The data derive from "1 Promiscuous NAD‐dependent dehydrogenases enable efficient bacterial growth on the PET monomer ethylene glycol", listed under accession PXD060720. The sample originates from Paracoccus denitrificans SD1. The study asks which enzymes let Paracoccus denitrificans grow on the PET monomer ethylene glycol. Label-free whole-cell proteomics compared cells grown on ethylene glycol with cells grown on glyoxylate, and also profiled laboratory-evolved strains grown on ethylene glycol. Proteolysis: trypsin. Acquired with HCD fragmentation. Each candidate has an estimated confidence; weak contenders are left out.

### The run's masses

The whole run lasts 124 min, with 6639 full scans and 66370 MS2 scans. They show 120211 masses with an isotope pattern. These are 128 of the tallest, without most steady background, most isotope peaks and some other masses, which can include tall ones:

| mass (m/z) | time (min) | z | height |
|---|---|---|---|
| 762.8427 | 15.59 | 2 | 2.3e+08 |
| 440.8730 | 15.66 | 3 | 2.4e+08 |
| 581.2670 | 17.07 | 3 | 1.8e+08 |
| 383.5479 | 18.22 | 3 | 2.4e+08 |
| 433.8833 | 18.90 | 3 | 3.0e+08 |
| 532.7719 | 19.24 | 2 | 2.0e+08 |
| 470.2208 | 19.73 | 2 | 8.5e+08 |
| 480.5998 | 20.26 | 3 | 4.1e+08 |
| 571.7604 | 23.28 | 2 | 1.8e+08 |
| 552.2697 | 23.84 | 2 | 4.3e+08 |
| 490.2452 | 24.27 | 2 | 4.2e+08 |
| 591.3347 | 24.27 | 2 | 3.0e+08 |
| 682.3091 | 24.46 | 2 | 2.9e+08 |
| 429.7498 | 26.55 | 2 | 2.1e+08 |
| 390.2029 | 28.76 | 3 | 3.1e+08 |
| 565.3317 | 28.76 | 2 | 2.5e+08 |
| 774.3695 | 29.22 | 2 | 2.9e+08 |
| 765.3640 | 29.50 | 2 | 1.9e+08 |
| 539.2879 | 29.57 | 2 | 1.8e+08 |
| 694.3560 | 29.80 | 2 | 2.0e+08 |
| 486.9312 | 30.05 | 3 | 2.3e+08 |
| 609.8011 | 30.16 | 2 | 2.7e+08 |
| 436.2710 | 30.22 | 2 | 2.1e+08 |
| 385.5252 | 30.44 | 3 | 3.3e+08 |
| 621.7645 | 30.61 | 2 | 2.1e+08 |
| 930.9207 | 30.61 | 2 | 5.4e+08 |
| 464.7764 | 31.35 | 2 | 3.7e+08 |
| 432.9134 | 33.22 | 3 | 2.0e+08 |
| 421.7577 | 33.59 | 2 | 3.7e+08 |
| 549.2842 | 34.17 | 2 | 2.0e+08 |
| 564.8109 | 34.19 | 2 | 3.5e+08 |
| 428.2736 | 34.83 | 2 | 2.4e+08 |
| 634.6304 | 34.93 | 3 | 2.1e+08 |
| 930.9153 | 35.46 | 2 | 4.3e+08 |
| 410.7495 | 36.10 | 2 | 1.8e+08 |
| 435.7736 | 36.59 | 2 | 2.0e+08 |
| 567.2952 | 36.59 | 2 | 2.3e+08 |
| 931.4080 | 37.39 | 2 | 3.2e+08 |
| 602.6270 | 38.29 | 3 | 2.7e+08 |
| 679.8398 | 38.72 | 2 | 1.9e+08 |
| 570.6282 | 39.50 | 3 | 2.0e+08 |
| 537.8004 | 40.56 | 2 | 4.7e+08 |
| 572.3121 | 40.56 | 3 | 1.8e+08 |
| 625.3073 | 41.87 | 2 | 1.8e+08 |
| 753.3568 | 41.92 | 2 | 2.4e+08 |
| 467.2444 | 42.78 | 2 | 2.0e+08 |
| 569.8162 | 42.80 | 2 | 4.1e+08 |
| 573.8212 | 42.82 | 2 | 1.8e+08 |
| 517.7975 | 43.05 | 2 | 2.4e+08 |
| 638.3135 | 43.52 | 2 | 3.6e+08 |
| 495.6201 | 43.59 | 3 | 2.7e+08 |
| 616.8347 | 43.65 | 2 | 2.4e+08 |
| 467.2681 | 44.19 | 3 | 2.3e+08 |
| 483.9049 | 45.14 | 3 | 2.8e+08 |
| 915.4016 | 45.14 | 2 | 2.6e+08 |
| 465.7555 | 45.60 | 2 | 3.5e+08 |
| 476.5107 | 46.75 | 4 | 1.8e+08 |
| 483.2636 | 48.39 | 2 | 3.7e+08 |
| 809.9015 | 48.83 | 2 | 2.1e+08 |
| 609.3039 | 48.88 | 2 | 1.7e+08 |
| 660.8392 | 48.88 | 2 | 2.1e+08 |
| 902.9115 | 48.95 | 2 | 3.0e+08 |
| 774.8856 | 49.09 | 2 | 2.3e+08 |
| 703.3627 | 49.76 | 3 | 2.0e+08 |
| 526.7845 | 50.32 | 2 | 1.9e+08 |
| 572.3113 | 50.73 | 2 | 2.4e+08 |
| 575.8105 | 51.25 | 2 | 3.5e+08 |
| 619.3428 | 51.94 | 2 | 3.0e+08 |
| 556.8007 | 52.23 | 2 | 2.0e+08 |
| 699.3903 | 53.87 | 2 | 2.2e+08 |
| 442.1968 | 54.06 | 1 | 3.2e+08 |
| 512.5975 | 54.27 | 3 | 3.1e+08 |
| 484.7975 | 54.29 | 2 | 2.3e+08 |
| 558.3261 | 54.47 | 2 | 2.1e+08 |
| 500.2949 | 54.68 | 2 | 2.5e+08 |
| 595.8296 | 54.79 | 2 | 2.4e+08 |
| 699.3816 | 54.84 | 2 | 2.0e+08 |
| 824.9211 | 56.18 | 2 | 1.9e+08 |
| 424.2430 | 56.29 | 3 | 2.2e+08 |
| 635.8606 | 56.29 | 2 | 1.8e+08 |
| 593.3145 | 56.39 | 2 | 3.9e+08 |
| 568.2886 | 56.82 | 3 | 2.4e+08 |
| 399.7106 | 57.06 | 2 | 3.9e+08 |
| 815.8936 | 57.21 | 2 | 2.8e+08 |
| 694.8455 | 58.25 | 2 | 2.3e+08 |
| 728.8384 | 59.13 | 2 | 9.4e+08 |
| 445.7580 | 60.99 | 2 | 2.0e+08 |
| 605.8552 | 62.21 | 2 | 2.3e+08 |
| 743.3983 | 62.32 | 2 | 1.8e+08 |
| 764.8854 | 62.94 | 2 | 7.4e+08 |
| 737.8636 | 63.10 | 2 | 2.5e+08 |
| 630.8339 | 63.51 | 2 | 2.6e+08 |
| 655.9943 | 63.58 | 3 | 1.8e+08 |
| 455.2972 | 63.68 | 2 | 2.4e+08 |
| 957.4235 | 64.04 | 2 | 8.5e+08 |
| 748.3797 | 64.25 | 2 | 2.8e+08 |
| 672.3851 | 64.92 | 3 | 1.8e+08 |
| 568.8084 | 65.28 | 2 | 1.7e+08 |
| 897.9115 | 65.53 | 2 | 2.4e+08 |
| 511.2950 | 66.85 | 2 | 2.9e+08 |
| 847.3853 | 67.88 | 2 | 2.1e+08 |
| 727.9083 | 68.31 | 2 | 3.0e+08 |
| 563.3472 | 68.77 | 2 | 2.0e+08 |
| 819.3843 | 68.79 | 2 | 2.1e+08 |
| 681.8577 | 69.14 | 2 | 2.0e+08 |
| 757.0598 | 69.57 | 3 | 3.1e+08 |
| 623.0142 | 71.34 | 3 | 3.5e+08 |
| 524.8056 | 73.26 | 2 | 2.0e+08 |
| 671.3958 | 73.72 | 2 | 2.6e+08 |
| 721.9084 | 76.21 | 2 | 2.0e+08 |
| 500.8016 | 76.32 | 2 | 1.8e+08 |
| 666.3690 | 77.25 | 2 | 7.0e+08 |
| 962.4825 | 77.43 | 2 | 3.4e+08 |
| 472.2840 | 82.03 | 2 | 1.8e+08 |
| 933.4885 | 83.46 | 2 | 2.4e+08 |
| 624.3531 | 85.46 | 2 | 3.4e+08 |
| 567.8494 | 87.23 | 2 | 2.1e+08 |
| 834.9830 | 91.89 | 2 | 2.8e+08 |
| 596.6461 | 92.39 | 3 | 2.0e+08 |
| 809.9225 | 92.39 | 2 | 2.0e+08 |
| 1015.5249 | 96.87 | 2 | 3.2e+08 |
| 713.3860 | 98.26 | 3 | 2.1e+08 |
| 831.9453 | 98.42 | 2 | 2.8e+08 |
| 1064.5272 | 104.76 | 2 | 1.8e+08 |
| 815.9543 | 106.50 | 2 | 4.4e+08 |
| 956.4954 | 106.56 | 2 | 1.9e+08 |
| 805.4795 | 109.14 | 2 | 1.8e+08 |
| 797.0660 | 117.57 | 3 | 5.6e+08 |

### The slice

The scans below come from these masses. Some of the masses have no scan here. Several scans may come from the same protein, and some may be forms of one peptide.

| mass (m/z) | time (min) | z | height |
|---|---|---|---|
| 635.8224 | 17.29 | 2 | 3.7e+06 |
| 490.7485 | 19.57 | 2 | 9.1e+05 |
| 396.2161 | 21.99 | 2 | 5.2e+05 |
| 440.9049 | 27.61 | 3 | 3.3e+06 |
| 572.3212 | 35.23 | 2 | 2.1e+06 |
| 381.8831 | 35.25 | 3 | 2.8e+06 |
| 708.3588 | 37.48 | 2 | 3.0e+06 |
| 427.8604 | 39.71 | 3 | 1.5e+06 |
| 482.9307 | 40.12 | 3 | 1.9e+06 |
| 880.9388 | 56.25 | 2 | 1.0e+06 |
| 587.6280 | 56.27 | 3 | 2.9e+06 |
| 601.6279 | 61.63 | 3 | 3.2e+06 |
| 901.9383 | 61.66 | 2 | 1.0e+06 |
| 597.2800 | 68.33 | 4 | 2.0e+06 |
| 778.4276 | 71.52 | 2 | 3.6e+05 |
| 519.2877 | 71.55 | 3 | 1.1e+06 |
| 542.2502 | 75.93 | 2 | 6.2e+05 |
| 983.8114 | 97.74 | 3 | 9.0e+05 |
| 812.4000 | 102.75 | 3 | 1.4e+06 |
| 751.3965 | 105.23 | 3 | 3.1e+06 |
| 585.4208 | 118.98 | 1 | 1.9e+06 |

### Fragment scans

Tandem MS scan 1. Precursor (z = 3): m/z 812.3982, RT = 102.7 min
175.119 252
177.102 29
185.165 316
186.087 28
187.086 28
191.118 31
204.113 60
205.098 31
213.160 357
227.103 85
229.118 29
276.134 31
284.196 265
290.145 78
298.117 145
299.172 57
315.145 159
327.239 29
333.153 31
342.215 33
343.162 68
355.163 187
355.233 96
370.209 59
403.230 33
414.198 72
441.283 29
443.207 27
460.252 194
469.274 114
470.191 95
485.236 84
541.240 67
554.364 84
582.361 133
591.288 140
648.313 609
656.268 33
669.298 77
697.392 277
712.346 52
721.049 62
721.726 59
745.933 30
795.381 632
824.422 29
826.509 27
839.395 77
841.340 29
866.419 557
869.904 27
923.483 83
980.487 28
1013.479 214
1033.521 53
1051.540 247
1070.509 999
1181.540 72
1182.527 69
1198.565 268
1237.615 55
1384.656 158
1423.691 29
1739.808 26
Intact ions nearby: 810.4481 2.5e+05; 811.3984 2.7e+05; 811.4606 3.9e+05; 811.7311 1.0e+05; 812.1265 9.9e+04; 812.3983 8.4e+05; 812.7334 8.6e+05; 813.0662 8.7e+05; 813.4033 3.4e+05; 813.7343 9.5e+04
Peak assignments:
* 175.12 = y1
* 177.10 = int. GF-CO
* 185.17 = a2
* 186.09 = int. QG
* 205.10 = int. GF
* 213.16 = b2
* 227.10 = int. PE
* 229.12 = int. ID
* 276.13 = int. GFA
* 284.20 = b3
* 290.15 = y2
* 299.17 = int. AGGI
* 315.15 = int. QW
* 327.24 = a4
* 333.15 = int. QGF
* 343.16 = int. GGID
* 355.16 = int. PEQ
* 355.23 = b4
* 403.23 = y3
* 441.28 = a6
* 460.25 = y4
* 469.27 = b6
* 470.19 = int. DPEQ
* 541.24 = int. PEQW
* 554.36 = a7
* 582.36 = b7
* 591.29 = y5
* 648.31 = y6
* 669.30 = int. PEQWQ
* 697.39 = b8
* 795.38 = y7
* 866.42 = y8
* 869.90 = y15(2+)
* 923.48 = b10
* 1013.48 = y9
* 1033.52 = b11-H2O
* 1051.54 = b11
* 1070.51 = y10
* 1181.54 = y11-NH3
* 1198.57 = y11
* 1237.62 = b12
* 1384.66 = y12
Possible sequences:
1) VLAAGGIDPEQWQGFAFGMGIDR (prob. 99%)

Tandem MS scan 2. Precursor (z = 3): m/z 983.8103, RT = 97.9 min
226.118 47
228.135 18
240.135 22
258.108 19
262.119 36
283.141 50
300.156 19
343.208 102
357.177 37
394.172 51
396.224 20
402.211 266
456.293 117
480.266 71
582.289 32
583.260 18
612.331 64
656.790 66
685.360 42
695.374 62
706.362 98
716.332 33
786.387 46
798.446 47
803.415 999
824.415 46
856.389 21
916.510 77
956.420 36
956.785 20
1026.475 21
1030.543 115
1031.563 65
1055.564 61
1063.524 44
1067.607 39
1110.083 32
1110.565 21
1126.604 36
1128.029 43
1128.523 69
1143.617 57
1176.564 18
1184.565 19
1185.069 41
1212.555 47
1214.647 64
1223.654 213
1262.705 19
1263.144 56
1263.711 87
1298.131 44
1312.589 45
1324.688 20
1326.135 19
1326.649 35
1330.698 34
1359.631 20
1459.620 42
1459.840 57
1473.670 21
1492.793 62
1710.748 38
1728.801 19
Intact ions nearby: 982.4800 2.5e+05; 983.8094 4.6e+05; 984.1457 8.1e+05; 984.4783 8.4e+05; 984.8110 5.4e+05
Peak assignments:
* 226.12 = int. PQ
* 228.14 = int. LN
* 258.11 = int. AEG
* 262.12 = int. FN
* 283.14 = int. GPQ
* 300.16 = b3
* 343.21 = y3
* 357.18 = b4
* 396.22 = int. GPQI
* 402.21 = y7(2+)
* 480.27 = y4
* 582.29 = b6
* 695.37 = b7
* 706.36 = y6
* 786.39 = y7-NH3
* 803.42 = y7
* 824.42 = b8
* 916.51 = y8
* 1026.48 = b10
* 1030.54 = y9
* 1126.60 = y10-NH3
* 1128.03 = y19(2+)
* 1128.52 = y19(2+) isotope
* 1143.62 = y10
* 1184.57 = y20(2+)
* 1185.07 = y20(2+) isotope
* 1212.56 = b11
* 1359.63 = b12
* 1473.67 = b13
Possible sequences:
1) VAEGPQIESDWFNFDALNIPPEHPAR (prob. 99%)
Another precursor seems to contribute: FPSEDGSVHLQDFPATPAAWLNDPLAR, charge 3, m/z 984.48; its peaks: y4 456.29, y6 685.36, y7 798.45, y9 1055.56, y11 1223.65, b12 1312.59, y14 1492.79

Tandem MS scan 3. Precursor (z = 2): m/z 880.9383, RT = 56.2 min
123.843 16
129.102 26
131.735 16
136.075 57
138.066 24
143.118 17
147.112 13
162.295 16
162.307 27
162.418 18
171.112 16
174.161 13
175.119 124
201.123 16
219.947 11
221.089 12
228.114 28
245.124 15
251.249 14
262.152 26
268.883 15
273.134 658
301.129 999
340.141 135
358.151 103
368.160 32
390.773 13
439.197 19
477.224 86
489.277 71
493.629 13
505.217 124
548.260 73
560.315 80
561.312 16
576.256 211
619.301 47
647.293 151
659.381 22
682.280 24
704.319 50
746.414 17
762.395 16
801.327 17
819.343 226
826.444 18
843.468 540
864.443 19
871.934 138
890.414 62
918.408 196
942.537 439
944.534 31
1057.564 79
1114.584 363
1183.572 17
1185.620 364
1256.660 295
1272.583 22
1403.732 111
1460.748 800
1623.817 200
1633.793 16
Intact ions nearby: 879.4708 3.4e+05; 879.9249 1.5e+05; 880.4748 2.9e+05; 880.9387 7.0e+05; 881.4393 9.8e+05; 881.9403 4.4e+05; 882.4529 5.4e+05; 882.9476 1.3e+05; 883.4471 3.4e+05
Peak assignments:
* 136.08 = Y immonium
* 143.12 = int. VA-CO
* 171.11 = int. VA
* 175.12 = y1
* 201.12 = int. LS
* 245.12 = y2-NH3
* 262.15 = y2
* 273.13 = a2
* 301.13 = b2
* 340.14 = b3-H2O
* 358.15 = b3
* 368.16 = int. YGF
* 439.20 = int. YGFA
* 477.22 = a4
* 489.28 = y5
* 505.22 = b4
* 548.26 = a5
* 560.32 = y6
* 576.26 = b5
* 619.30 = a6
* 647.29 = b6
* 659.38 = y7
* 704.32 = b7
* 746.41 = y8
* 801.33 = b8-H2O
* 819.34 = b8
* 826.44 = y9-NH3
* 843.47 = y9
* 871.93 = p-H2O(2+)
* 890.41 = a9
* 918.41 = b9
* 942.54 = y10
* 1057.56 = y11
* 1114.58 = y12
* 1185.62 = y13
* 1256.66 = y14
* 1403.73 = y15
* 1460.75 = y16
* 1623.82 = y17
Possible sequences:
1) HYGFAAGDVPSVAGGLSR (prob. 99%)

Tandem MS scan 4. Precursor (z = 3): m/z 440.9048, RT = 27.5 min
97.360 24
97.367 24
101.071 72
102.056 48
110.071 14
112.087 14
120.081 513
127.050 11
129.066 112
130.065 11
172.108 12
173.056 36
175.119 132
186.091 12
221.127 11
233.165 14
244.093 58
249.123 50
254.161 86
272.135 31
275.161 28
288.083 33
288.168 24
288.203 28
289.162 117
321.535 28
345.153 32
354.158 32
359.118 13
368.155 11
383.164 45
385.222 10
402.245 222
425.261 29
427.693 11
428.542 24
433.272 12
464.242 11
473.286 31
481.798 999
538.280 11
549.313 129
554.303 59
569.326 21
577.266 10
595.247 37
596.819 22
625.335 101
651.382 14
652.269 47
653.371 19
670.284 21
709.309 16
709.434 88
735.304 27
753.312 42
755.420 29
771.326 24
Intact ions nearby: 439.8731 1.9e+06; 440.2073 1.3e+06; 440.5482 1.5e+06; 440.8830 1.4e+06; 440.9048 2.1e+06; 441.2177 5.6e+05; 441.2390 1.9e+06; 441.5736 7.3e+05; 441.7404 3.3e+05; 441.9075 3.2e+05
Peak assignments:
* 101.07 = a2
* 112.09 = R-NH3 immonium
* 129.07 = b2
* 173.06 = int. GD
* 175.12 = y1
* 244.09 = b3
* 254.16 = int. PR
* 288.08 = int. GDD
* 288.20 = y2
* 359.12 = b4
* 433.27 = y7(2+)
* 473.29 = y8-NH3(2+)
* 481.80 = y8(2+)
* 595.25 = b6-NH3
* 596.82 = y10(2+)
* 625.34 = y11(2+)
* 709.43 = y6
Possible sequences:
1) AGDDPRPPQVLR (prob. 99%)
Another precursor seems to contribute: EDRPDGTFLNR, charge 3, m/z 440.55; its peaks: y2 289.16, y3 402.25, y4 549.31, b6 670.28, b7 771.33

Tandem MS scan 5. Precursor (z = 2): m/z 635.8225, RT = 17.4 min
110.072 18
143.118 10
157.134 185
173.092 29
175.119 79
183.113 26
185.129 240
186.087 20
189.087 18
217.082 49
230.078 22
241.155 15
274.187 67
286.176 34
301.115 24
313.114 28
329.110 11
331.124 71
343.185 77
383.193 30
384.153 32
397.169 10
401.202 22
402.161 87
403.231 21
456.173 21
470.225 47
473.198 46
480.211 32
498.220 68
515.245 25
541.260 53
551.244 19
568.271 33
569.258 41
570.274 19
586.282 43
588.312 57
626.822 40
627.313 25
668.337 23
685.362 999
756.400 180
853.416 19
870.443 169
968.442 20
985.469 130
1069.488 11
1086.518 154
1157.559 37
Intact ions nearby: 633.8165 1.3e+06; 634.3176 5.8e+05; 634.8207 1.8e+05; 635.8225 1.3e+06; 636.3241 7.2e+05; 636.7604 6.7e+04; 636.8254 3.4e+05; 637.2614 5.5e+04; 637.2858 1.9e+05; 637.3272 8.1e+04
Peak assignments:
* 157.13 = a2
* 173.09 = int. AT
* 175.12 = y1
* 185.13 = b2
* 186.09 = int. NA
* 189.09 = int. TD-CO
* 217.08 = int. TD
* 230.08 = int. DN
* 274.19 = y2
* 286.18 = b3
* 301.12 = int. DNA
* 313.11 = int. TDN-H2O
* 331.12 = int. TDN
* 343.19 = y6(2+)
* 383.19 = b4-H2O
* 401.20 = b4
* 402.16 = int. ATDN
* 403.23 = y3
* 498.22 = b5-NH3
* 515.25 = b5
* 568.27 = b6-H2O
* 569.26 = b6-NH3
* 570.27 = y11-H2O(2+)
* 586.28 = b6
* 588.31 = y5
* 626.82 = p-H2O(2+)
* 627.31 = p-NH3(2+)
* 668.34 = y6-NH3
* 685.36 = y6
* 756.40 = y7
* 853.42 = y8-NH3
* 870.44 = y8
* 968.44 = y9-NH3
* 985.47 = y9
* 1069.49 = y10-NH3
* 1086.52 = y10
* 1157.56 = y11
Possible sequences:
1) LATDNAPGQEVR (prob. 99%)

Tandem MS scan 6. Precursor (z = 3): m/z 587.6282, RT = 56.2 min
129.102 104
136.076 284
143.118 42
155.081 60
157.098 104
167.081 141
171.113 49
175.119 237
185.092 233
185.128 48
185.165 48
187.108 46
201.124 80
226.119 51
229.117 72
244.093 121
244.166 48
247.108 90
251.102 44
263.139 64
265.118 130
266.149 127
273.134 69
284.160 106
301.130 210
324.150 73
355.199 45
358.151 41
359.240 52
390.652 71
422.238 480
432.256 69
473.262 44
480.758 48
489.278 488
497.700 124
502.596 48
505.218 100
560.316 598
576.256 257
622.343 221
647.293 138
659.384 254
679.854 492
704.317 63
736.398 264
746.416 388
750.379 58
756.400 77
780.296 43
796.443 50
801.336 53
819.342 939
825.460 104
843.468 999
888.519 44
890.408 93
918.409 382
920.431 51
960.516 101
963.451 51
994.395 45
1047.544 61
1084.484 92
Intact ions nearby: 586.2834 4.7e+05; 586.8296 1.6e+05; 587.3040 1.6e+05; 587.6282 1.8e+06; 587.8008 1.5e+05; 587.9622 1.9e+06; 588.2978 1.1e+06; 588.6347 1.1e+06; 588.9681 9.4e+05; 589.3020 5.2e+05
The same neutral mass as scan 3, in a different charge state and at about the same time. Shared peaks include scan 3's b8, b9, y1, y5, y6, y7, y8 and y9.
Peak assignments:
* 136.08 = Y immonium
* 143.12 = int. VA-CO
* 157.10 = int. PS-CO
* 167.08 = int. PS-H2O
* 171.11 = int. VA
* 175.12 = y1
* 185.09 = int. PS
* 187.11 = int. SV
* 201.12 = int. LS
* 244.09 = int. AGD
* 266.15 = int. VPS-H2O
* 273.13 = a2
* 284.16 = int. VPS
* 301.13 = b2
* 324.15 = b6(2+)
* 355.20 = int. PSVA
* 358.15 = b3
* 422.24 = y9(2+)
* 432.26 = y4
* 489.28 = y5
* 505.22 = b4
* 560.32 = y6
* 576.26 = b5
* 647.29 = b6
* 659.38 = y7
* 704.32 = b7
* 746.42 = y8
* 801.34 = b8-H2O
* 819.34 = b8
* 825.46 = y9-H2O
* 843.47 = y9
* 918.41 = b9
* 1084.48 = b11-H2O
Possible sequences:
1) HYGFAAGDVPSVAGGLSR (prob. 99%)

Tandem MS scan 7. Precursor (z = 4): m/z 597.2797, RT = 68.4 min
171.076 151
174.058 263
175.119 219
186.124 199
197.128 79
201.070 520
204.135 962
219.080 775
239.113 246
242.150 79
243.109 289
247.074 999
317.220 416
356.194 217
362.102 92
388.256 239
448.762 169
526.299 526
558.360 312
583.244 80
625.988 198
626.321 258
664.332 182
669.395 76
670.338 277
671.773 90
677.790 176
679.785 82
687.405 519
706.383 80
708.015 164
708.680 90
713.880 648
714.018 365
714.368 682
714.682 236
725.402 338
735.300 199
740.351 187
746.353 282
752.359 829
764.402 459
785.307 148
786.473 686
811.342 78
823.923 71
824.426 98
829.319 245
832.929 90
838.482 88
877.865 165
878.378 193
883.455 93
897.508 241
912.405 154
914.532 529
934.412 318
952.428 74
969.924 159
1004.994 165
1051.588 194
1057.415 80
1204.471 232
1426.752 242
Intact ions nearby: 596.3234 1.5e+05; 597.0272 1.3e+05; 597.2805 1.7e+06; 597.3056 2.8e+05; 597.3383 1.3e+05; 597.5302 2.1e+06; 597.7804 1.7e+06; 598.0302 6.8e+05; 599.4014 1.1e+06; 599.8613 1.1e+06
Peak assignments:
* 186.12 = y2-H2O
* 204.14 = y2
* 219.08 = a2
* 239.11 = int. TH
* 242.15 = int. GLA
* 247.07 = b2
* 317.22 = y3
* 362.10 = int. DMD
* 388.26 = y4
* 448.76 = y9-H2O(2+)
* 526.30 = y10(2+)
* 558.36 = y6
* 669.40 = y7-H2O
* 670.34 = y18(3+)
* 687.41 = y7
* 713.88 = y13(2+)
* 714.02 = y19(3+)
* 740.35 = int. PMFHQV
* 752.36 = y20(3+)
* 764.40 = y14(2+)
* 786.47 = y8
* 823.92 = y15-H2O(2+)
* 824.43 = y15-NH3(2+)
* 832.93 = y15(2+)
* 883.46 = y16(2+)
* 897.51 = y9-NH3
* 914.53 = y9
* 1004.99 = y18(2+)
* 1051.59 = y10
* 1057.42 = b9
* 1426.75 = y13
Possible sequences:
1) MDMDQTHTPMFHQVEGLALGK (prob. 99%)

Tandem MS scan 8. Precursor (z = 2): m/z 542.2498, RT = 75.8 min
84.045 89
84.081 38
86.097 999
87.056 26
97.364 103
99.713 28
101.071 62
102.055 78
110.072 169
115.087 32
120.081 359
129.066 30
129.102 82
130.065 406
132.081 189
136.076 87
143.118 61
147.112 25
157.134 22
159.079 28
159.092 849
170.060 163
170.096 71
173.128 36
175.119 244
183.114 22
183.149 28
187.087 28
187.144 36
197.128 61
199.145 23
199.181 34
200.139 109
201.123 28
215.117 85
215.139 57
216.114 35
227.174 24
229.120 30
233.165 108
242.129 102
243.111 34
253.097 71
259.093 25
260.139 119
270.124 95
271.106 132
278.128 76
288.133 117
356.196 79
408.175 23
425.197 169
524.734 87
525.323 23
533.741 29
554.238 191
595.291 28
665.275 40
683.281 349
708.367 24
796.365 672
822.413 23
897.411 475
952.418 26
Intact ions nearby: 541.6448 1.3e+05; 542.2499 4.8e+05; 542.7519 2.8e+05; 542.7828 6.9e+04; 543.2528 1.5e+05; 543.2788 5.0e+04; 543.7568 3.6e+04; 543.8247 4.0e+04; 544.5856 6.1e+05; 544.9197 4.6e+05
Peak assignments:
* 84.05 = E-H2O immonium
* 86.10 = L/I immonium
* 102.06 = E immonium
* 120.08 = F immonium
* 159.09 = W immonium
* 175.12 = y1
* 187.14 = int. TL-CO
* 197.13 = int. TL-H2O
* 215.14 = int. TL
* 259.09 = int. EE
* 260.14 = a2
* 270.12 = b2-H2O
* 278.13 = y2
* 288.13 = b2
* 425.20 = y3
* 533.74 = p-NH3(2+)
* 554.24 = y4
* 665.28 = y5-H2O
* 683.28 = y5
* 796.37 = y6
* 897.41 = y7
Possible sequences:
1) WTLEEFCR (prob. 90%)

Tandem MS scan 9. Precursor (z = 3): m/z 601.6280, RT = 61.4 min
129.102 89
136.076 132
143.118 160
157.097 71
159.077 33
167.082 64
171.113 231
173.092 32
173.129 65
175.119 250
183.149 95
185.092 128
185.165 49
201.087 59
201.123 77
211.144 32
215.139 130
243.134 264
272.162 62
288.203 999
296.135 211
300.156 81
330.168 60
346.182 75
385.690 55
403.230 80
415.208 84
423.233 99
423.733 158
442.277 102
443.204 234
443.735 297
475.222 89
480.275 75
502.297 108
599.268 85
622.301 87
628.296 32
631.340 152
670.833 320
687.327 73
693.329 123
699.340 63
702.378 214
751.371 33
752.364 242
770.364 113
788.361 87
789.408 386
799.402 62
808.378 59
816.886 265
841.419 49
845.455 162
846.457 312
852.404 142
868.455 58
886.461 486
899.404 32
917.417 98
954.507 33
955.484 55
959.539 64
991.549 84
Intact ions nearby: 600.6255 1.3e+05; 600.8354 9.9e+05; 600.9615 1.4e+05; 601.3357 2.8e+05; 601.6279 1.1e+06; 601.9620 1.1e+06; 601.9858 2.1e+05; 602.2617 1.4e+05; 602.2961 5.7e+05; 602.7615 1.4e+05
Peak assignments:
* 157.10 = int. PS-CO
* 159.08 = b2
* 167.08 = int. PS-H2O
* 173.09 = int. AE-CO
* 175.12 = y1
* 185.09 = int. PS
* 201.09 = int. AE
* 288.20 = y2
* 296.14 = b3
* 300.16 = int. AEV
* 403.23 = y3
* 415.21 = a4
* 443.20 = b4
* 443.74 = y8(2+)
* 475.22 = int. PFTE
* 502.30 = y4
* 599.27 = int. PSAEVD
* 631.34 = y5
* 687.33 = b6
* 702.38 = y6
* 770.36 = b7-H2O
* 789.41 = y7
* 868.46 = y8-H2O
* 886.46 = y8
* 899.40 = b8-H2O
* 917.42 = b8
Possible sequences:
1) ASHFPFTEPSAEVDIR (prob. 99%)

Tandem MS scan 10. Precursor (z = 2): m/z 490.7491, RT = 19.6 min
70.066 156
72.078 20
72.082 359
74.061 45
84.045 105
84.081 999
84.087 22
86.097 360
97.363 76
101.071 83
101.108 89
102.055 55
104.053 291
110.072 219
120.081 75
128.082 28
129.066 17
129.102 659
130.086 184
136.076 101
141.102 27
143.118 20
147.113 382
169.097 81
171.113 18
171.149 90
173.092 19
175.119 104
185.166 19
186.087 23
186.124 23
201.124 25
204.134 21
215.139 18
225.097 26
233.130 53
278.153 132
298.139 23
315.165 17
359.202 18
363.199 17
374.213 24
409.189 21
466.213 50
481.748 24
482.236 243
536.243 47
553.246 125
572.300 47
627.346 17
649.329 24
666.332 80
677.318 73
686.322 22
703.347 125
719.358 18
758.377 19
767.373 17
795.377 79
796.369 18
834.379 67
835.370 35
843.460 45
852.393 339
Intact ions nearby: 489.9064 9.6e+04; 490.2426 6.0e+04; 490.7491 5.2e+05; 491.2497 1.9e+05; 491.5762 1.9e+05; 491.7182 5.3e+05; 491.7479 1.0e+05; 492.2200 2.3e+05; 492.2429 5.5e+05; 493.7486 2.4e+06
Peak assignments:
* 84.05 = E-H2O immonium
* 84.08 = K-NH3 immonium
* 86.10 = L/I immonium
* 101.11 = a1
* 102.06 = E immonium
* 104.05 = M immonium
* 129.10 = y1-H2O
* 130.09 = y1-NH3
* 147.11 = y1
* 169.10 = b2-NH3
* 186.12 = b2
* 201.12 = int. IS
* 225.10 = y4-NH3(2+)
* 278.15 = y2
* 298.14 = b3-NH3
* 315.17 = b3
* 409.19 = y3
* 466.21 = y4
* 481.75 = p-H2O(2+)
* 482.24 = p-NH3(2+)
* 553.25 = y5
* 572.30 = b6
* 666.33 = y6
* 686.32 = b7-NH3
* 703.35 = b7
* 795.38 = y7
* 834.38 = b8
* 835.37 = y8-NH3
* 852.39 = y8
Possible sequences:
1) KGEISGMMK (prob. 99%)

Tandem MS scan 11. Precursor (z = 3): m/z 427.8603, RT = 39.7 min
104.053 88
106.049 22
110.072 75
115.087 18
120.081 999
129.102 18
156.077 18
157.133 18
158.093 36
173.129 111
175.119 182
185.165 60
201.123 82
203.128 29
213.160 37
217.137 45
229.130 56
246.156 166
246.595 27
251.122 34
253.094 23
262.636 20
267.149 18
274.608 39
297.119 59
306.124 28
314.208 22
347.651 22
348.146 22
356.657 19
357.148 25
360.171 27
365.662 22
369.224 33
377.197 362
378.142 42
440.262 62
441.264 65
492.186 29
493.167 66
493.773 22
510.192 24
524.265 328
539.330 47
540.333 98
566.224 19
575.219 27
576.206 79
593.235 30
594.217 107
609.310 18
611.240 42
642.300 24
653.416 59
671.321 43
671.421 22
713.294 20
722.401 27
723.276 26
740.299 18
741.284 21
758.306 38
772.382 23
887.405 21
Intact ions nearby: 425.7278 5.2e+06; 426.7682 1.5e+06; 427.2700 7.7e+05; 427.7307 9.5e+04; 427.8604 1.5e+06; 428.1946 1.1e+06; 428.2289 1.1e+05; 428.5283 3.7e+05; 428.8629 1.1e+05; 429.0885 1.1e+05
Peak assignments:
* 104.05 = M immonium
* 110.07 = H immonium
* 120.08 = F immonium
* 158.09 = y1-NH3
* 175.12 = y1
* 229.13 = y2-NH3
* 246.16 = y2
* 246.60 = b4-H2O(2+)
* 253.09 = int. HD
* 262.64 = y4(2+)
* 297.12 = b5-H2O(2+)
* 306.12 = b5(2+)
* 360.17 = y3-NH3
* 377.20 = y3
* 378.14 = b3-NH3
* 492.19 = b4-H2O
* 493.17 = b4-NH3
* 510.19 = b4
* 524.27 = y4
* 593.24 = b5-H2O
* 594.22 = b5-NH3
* 611.24 = b5
* 740.30 = b6-H2O
* 741.28 = b6-NH3
* 758.31 = b6
* 772.38 = y6
* 887.41 = y7
Possible sequences:
1) QEHDTFFMAR (prob. 99%)

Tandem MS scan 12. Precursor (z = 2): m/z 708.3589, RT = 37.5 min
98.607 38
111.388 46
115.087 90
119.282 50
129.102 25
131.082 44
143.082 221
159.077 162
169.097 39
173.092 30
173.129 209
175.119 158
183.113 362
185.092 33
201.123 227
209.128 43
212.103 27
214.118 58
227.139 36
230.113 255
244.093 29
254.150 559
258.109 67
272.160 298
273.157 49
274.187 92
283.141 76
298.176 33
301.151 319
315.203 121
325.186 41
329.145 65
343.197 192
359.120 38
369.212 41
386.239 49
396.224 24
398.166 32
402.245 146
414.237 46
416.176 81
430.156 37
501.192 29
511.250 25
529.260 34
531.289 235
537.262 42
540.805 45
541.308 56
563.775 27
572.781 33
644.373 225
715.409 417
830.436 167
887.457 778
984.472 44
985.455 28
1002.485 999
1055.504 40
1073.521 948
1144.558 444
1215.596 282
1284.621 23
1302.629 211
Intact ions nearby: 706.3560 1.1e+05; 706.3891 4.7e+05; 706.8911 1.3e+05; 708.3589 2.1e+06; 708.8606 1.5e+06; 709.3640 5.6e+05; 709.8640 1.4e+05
Peak assignments:
* 115.09 = int. AA-CO
* 131.08 = int. SA-CO
* 143.08 = int. AA
* 159.08 = int. SA
* 173.13 = a2
* 175.12 = y1
* 183.11 = b2-H2O
* 201.12 = b2
* 212.10 = int. SAA-H2O
* 214.12 = int. AAA
* 230.11 = int. SAA
* 244.09 = int. ADG
* 254.15 = b3-H2O
* 258.11 = int. EQ
* 272.16 = b3
* 274.19 = y2
* 301.15 = int. SAAA
* 315.20 = a4
* 325.19 = b4-H2O
* 329.15 = int. AAAD
* 343.20 = b4
* 359.12 = int. ADGD
* 386.24 = a5
* 396.22 = b5-H2O
* 402.25 = y3
* 414.24 = b5
* 511.25 = b6-H2O
* 529.26 = b6
* 531.29 = y4
* 537.26 = y10(2+)
* 563.78 = y11-H2O(2+)
* 572.78 = y11(2+)
* 644.37 = y5
* 715.41 = y6
* 830.44 = y7
* 887.46 = y8
* 984.47 = y9-H2O
* 985.46 = y9-NH3
* 1002.49 = y9
* 1055.50 = y10-H2O
* 1073.52 = y10
* 1144.56 = y11
* 1215.60 = y12
* 1284.62 = y13-H2O
* 1302.63 = y13
Possible sequences:
1) ISAAADGDALEQVR (prob. 99%)

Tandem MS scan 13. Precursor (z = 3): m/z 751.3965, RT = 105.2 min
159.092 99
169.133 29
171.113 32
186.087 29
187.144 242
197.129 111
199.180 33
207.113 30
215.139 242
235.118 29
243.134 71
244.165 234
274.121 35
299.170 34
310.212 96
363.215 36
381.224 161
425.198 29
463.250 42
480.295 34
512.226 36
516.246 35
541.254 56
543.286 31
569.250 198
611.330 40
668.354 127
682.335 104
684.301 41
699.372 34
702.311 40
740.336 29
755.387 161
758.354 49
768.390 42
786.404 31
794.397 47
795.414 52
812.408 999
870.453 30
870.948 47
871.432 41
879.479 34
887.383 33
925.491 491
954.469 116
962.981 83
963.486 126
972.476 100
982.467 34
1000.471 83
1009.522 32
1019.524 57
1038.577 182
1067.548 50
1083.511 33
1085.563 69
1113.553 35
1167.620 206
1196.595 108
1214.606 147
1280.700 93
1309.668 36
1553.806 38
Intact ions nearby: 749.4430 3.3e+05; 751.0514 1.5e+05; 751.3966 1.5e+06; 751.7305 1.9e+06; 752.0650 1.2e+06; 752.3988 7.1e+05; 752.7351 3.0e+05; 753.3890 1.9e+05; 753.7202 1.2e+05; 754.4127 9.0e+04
Peak assignments:
* 159.09 = W immonium
* 171.11 = int. IG
* 186.09 = int. GQ
* 187.14 = a2
* 197.13 = b2-H2O
* 215.14 = b2
* 235.12 = int. HP
* 243.13 = int. LE
* 244.17 = y2
* 274.12 = int. SW
* 299.17 = int. IGQ
* 310.21 = b3-H2O
* 363.22 = y3-H2O
* 381.22 = y3
* 425.20 = int. GMVH
* 463.25 = y9(2+)
* 480.30 = y4
* 516.25 = int. ESWL
* 611.33 = y5
* 668.35 = y6
* 682.34 = b7-NH3
* 699.37 = b7
* 755.39 = y7
* 768.39 = b8-H2O
* 786.40 = b8
* 794.40 = y8-H2O
* 812.41 = y8
* 925.49 = y9
* 954.47 = b9-H2O
* 962.98 = y18(2+)
* 963.49 = y18(2+) isotope
* 972.48 = b9
* 1019.52 = y19(2+)
* 1038.58 = y10
* 1067.55 = b10-H2O
* 1085.56 = b10
* 1167.62 = y11
* 1196.60 = b11-H2O
* 1214.61 = b11
* 1280.70 = y12
* 1309.67 = b12-H2O
* 1553.81 = y14
Possible sequences:
1) LTIGQGESWLEILGSGMVHPK (prob. 99%)

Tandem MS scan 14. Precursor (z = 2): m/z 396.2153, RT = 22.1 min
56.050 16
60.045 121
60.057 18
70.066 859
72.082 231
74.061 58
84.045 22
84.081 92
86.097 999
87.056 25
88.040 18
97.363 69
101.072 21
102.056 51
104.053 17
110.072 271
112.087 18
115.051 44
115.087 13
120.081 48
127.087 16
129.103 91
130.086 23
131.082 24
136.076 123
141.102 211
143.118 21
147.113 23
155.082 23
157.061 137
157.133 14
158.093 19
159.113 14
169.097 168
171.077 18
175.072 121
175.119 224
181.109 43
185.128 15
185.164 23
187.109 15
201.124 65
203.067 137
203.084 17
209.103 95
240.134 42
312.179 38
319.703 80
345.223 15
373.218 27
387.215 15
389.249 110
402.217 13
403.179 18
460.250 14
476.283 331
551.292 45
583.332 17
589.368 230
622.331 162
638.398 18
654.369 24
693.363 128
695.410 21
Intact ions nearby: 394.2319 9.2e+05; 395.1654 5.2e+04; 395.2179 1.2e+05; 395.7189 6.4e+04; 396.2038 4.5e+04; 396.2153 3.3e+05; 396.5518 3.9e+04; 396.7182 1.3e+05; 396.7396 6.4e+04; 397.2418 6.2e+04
Peak assignments:
* 60.05 = a1
* 74.06 = T immonium
* 86.10 = L/I immonium
* 88.04 = D immonium
* 112.09 = R-NH3 immonium
* 158.09 = y1-NH3
* 175.07 = a2
* 175.12 = y1
* 203.07 = b2
* 387.22 = p-H2O(2+)
* 389.25 = y3
* 403.18 = b4
* 476.28 = y4
* 589.37 = y5
Possible sequences:
1) SDLSTLR (prob. 98%)

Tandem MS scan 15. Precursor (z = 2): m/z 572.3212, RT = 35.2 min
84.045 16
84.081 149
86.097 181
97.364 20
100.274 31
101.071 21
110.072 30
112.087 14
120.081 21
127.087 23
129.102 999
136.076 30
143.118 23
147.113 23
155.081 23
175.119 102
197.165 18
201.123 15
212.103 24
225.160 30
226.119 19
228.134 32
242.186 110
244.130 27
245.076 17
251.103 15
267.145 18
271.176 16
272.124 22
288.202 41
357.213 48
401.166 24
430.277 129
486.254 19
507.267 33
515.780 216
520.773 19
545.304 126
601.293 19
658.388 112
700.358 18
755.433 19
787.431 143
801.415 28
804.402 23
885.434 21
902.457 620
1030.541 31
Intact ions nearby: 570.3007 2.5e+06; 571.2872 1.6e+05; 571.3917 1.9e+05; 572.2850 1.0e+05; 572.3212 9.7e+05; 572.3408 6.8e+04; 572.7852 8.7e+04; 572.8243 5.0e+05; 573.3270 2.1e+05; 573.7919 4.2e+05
Peak assignments:
* 84.05 = E-H2O immonium
* 84.08 = K-NH3 immonium
* 86.10 = L/I immonium
* 112.09 = R-NH3 immonium
* 175.12 = y1
* 225.16 = b2-NH3
* 242.19 = b2
* 244.13 = int. KD
* 245.08 = int. DE
* 271.18 = y2-NH3
* 288.20 = y2
* 357.21 = b3
* 430.28 = y4
* 486.25 = b4
* 507.27 = y9-NH3(2+)
* 515.78 = y9(2+)
* 545.30 = y5
* 658.39 = y6
* 787.43 = y7
* 885.43 = y8-NH3
* 902.46 = y8
Possible sequences:
1) LKDEIDAALR (prob. 99%)

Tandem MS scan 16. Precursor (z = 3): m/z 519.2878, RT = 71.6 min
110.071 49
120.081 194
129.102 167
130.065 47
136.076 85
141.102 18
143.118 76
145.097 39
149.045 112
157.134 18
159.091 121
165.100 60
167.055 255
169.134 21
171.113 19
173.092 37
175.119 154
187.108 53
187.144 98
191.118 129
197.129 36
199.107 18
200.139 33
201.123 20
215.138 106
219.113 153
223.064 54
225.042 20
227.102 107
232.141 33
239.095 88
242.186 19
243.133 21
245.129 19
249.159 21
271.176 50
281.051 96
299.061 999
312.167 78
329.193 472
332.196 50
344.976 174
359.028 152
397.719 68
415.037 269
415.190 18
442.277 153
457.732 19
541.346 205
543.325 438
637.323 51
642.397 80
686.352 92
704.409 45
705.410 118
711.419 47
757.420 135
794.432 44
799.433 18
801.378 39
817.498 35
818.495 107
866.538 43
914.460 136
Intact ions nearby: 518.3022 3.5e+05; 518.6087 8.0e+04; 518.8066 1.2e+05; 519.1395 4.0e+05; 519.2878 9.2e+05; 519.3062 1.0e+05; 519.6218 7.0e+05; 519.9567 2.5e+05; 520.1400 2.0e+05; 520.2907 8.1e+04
Peak assignments:
* 159.09 = W immonium
* 165.10 = y3(2+)
* 175.12 = y1
* 232.14 = y2
* 242.19 = b2
* 312.17 = y3-NH3
* 329.19 = y3
* 442.28 = y4
* 457.73 = b7(2+)
* 543.33 = y5
* 642.40 = y6
* 686.35 = b5
* 757.42 = y7
* 799.43 = b6
* 914.46 = b7
Possible sequences:
1) LKEEWLDVTLPGR (prob. 99%)

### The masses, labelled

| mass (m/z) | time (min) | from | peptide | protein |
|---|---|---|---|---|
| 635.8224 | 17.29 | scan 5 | LATDNAPGQEVR | aspartate transaminase (A1B7J9) |
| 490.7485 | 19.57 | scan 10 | KGEISGMMK | pheS |
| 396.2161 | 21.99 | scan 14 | SDLSTLR | pheS |
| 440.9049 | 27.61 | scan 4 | AGDDPRPPQVLR | pheS |
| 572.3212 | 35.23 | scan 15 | LKDEIDAALR | pheS |
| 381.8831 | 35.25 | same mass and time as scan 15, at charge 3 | LKDEIDAALR | pheS |
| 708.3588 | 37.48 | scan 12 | ISAAADGDALEQVR | pheS |
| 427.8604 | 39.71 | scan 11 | QEHDTFFMAR | pheS |
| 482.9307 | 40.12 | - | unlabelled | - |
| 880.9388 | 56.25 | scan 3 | HYGFAAGDVPSVAGGLSR | pheS |
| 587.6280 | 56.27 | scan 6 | HYGFAAGDVPSVAGGLSR | pheS |
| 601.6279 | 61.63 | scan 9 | ASHFPFTEPSAEVDIR | pheS |
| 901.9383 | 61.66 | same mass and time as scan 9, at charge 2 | ASHFPFTEPSAEVDIR | pheS |
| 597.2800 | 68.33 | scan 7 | MDMDQTHTPMFHQVEGLALGK | pheS |
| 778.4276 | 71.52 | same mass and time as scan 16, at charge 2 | LKEEWLDVTLPGR | pheS |
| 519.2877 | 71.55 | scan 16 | LKEEWLDVTLPGR | pheS |
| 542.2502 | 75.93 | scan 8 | WTLEEFCR | pheS |
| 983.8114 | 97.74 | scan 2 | VAEGPQIESDWFNFDALNIPPEHPAR | pheS |
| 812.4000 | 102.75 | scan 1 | VLAAGGIDPEQWQGFAFGMGIDR | pheS |
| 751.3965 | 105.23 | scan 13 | LTIGQGESWLEILGSGMVHPK | pheS |
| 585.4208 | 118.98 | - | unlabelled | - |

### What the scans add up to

- Scans 1, 2, 3, 4, 6, 7, 8, 9, 10, 11, 12, 13, 14, 15 and 16: 14 peptides of Phenylalanine--tRNA ligase alpha subunit (pheS, A1B4B8). These scans cover residues 2-8, 15-28, 35-43, 63-72, 87-99, 127-174, 203-223, 232-239, 253-268, 276-319 and 343-360 of its 360 residues.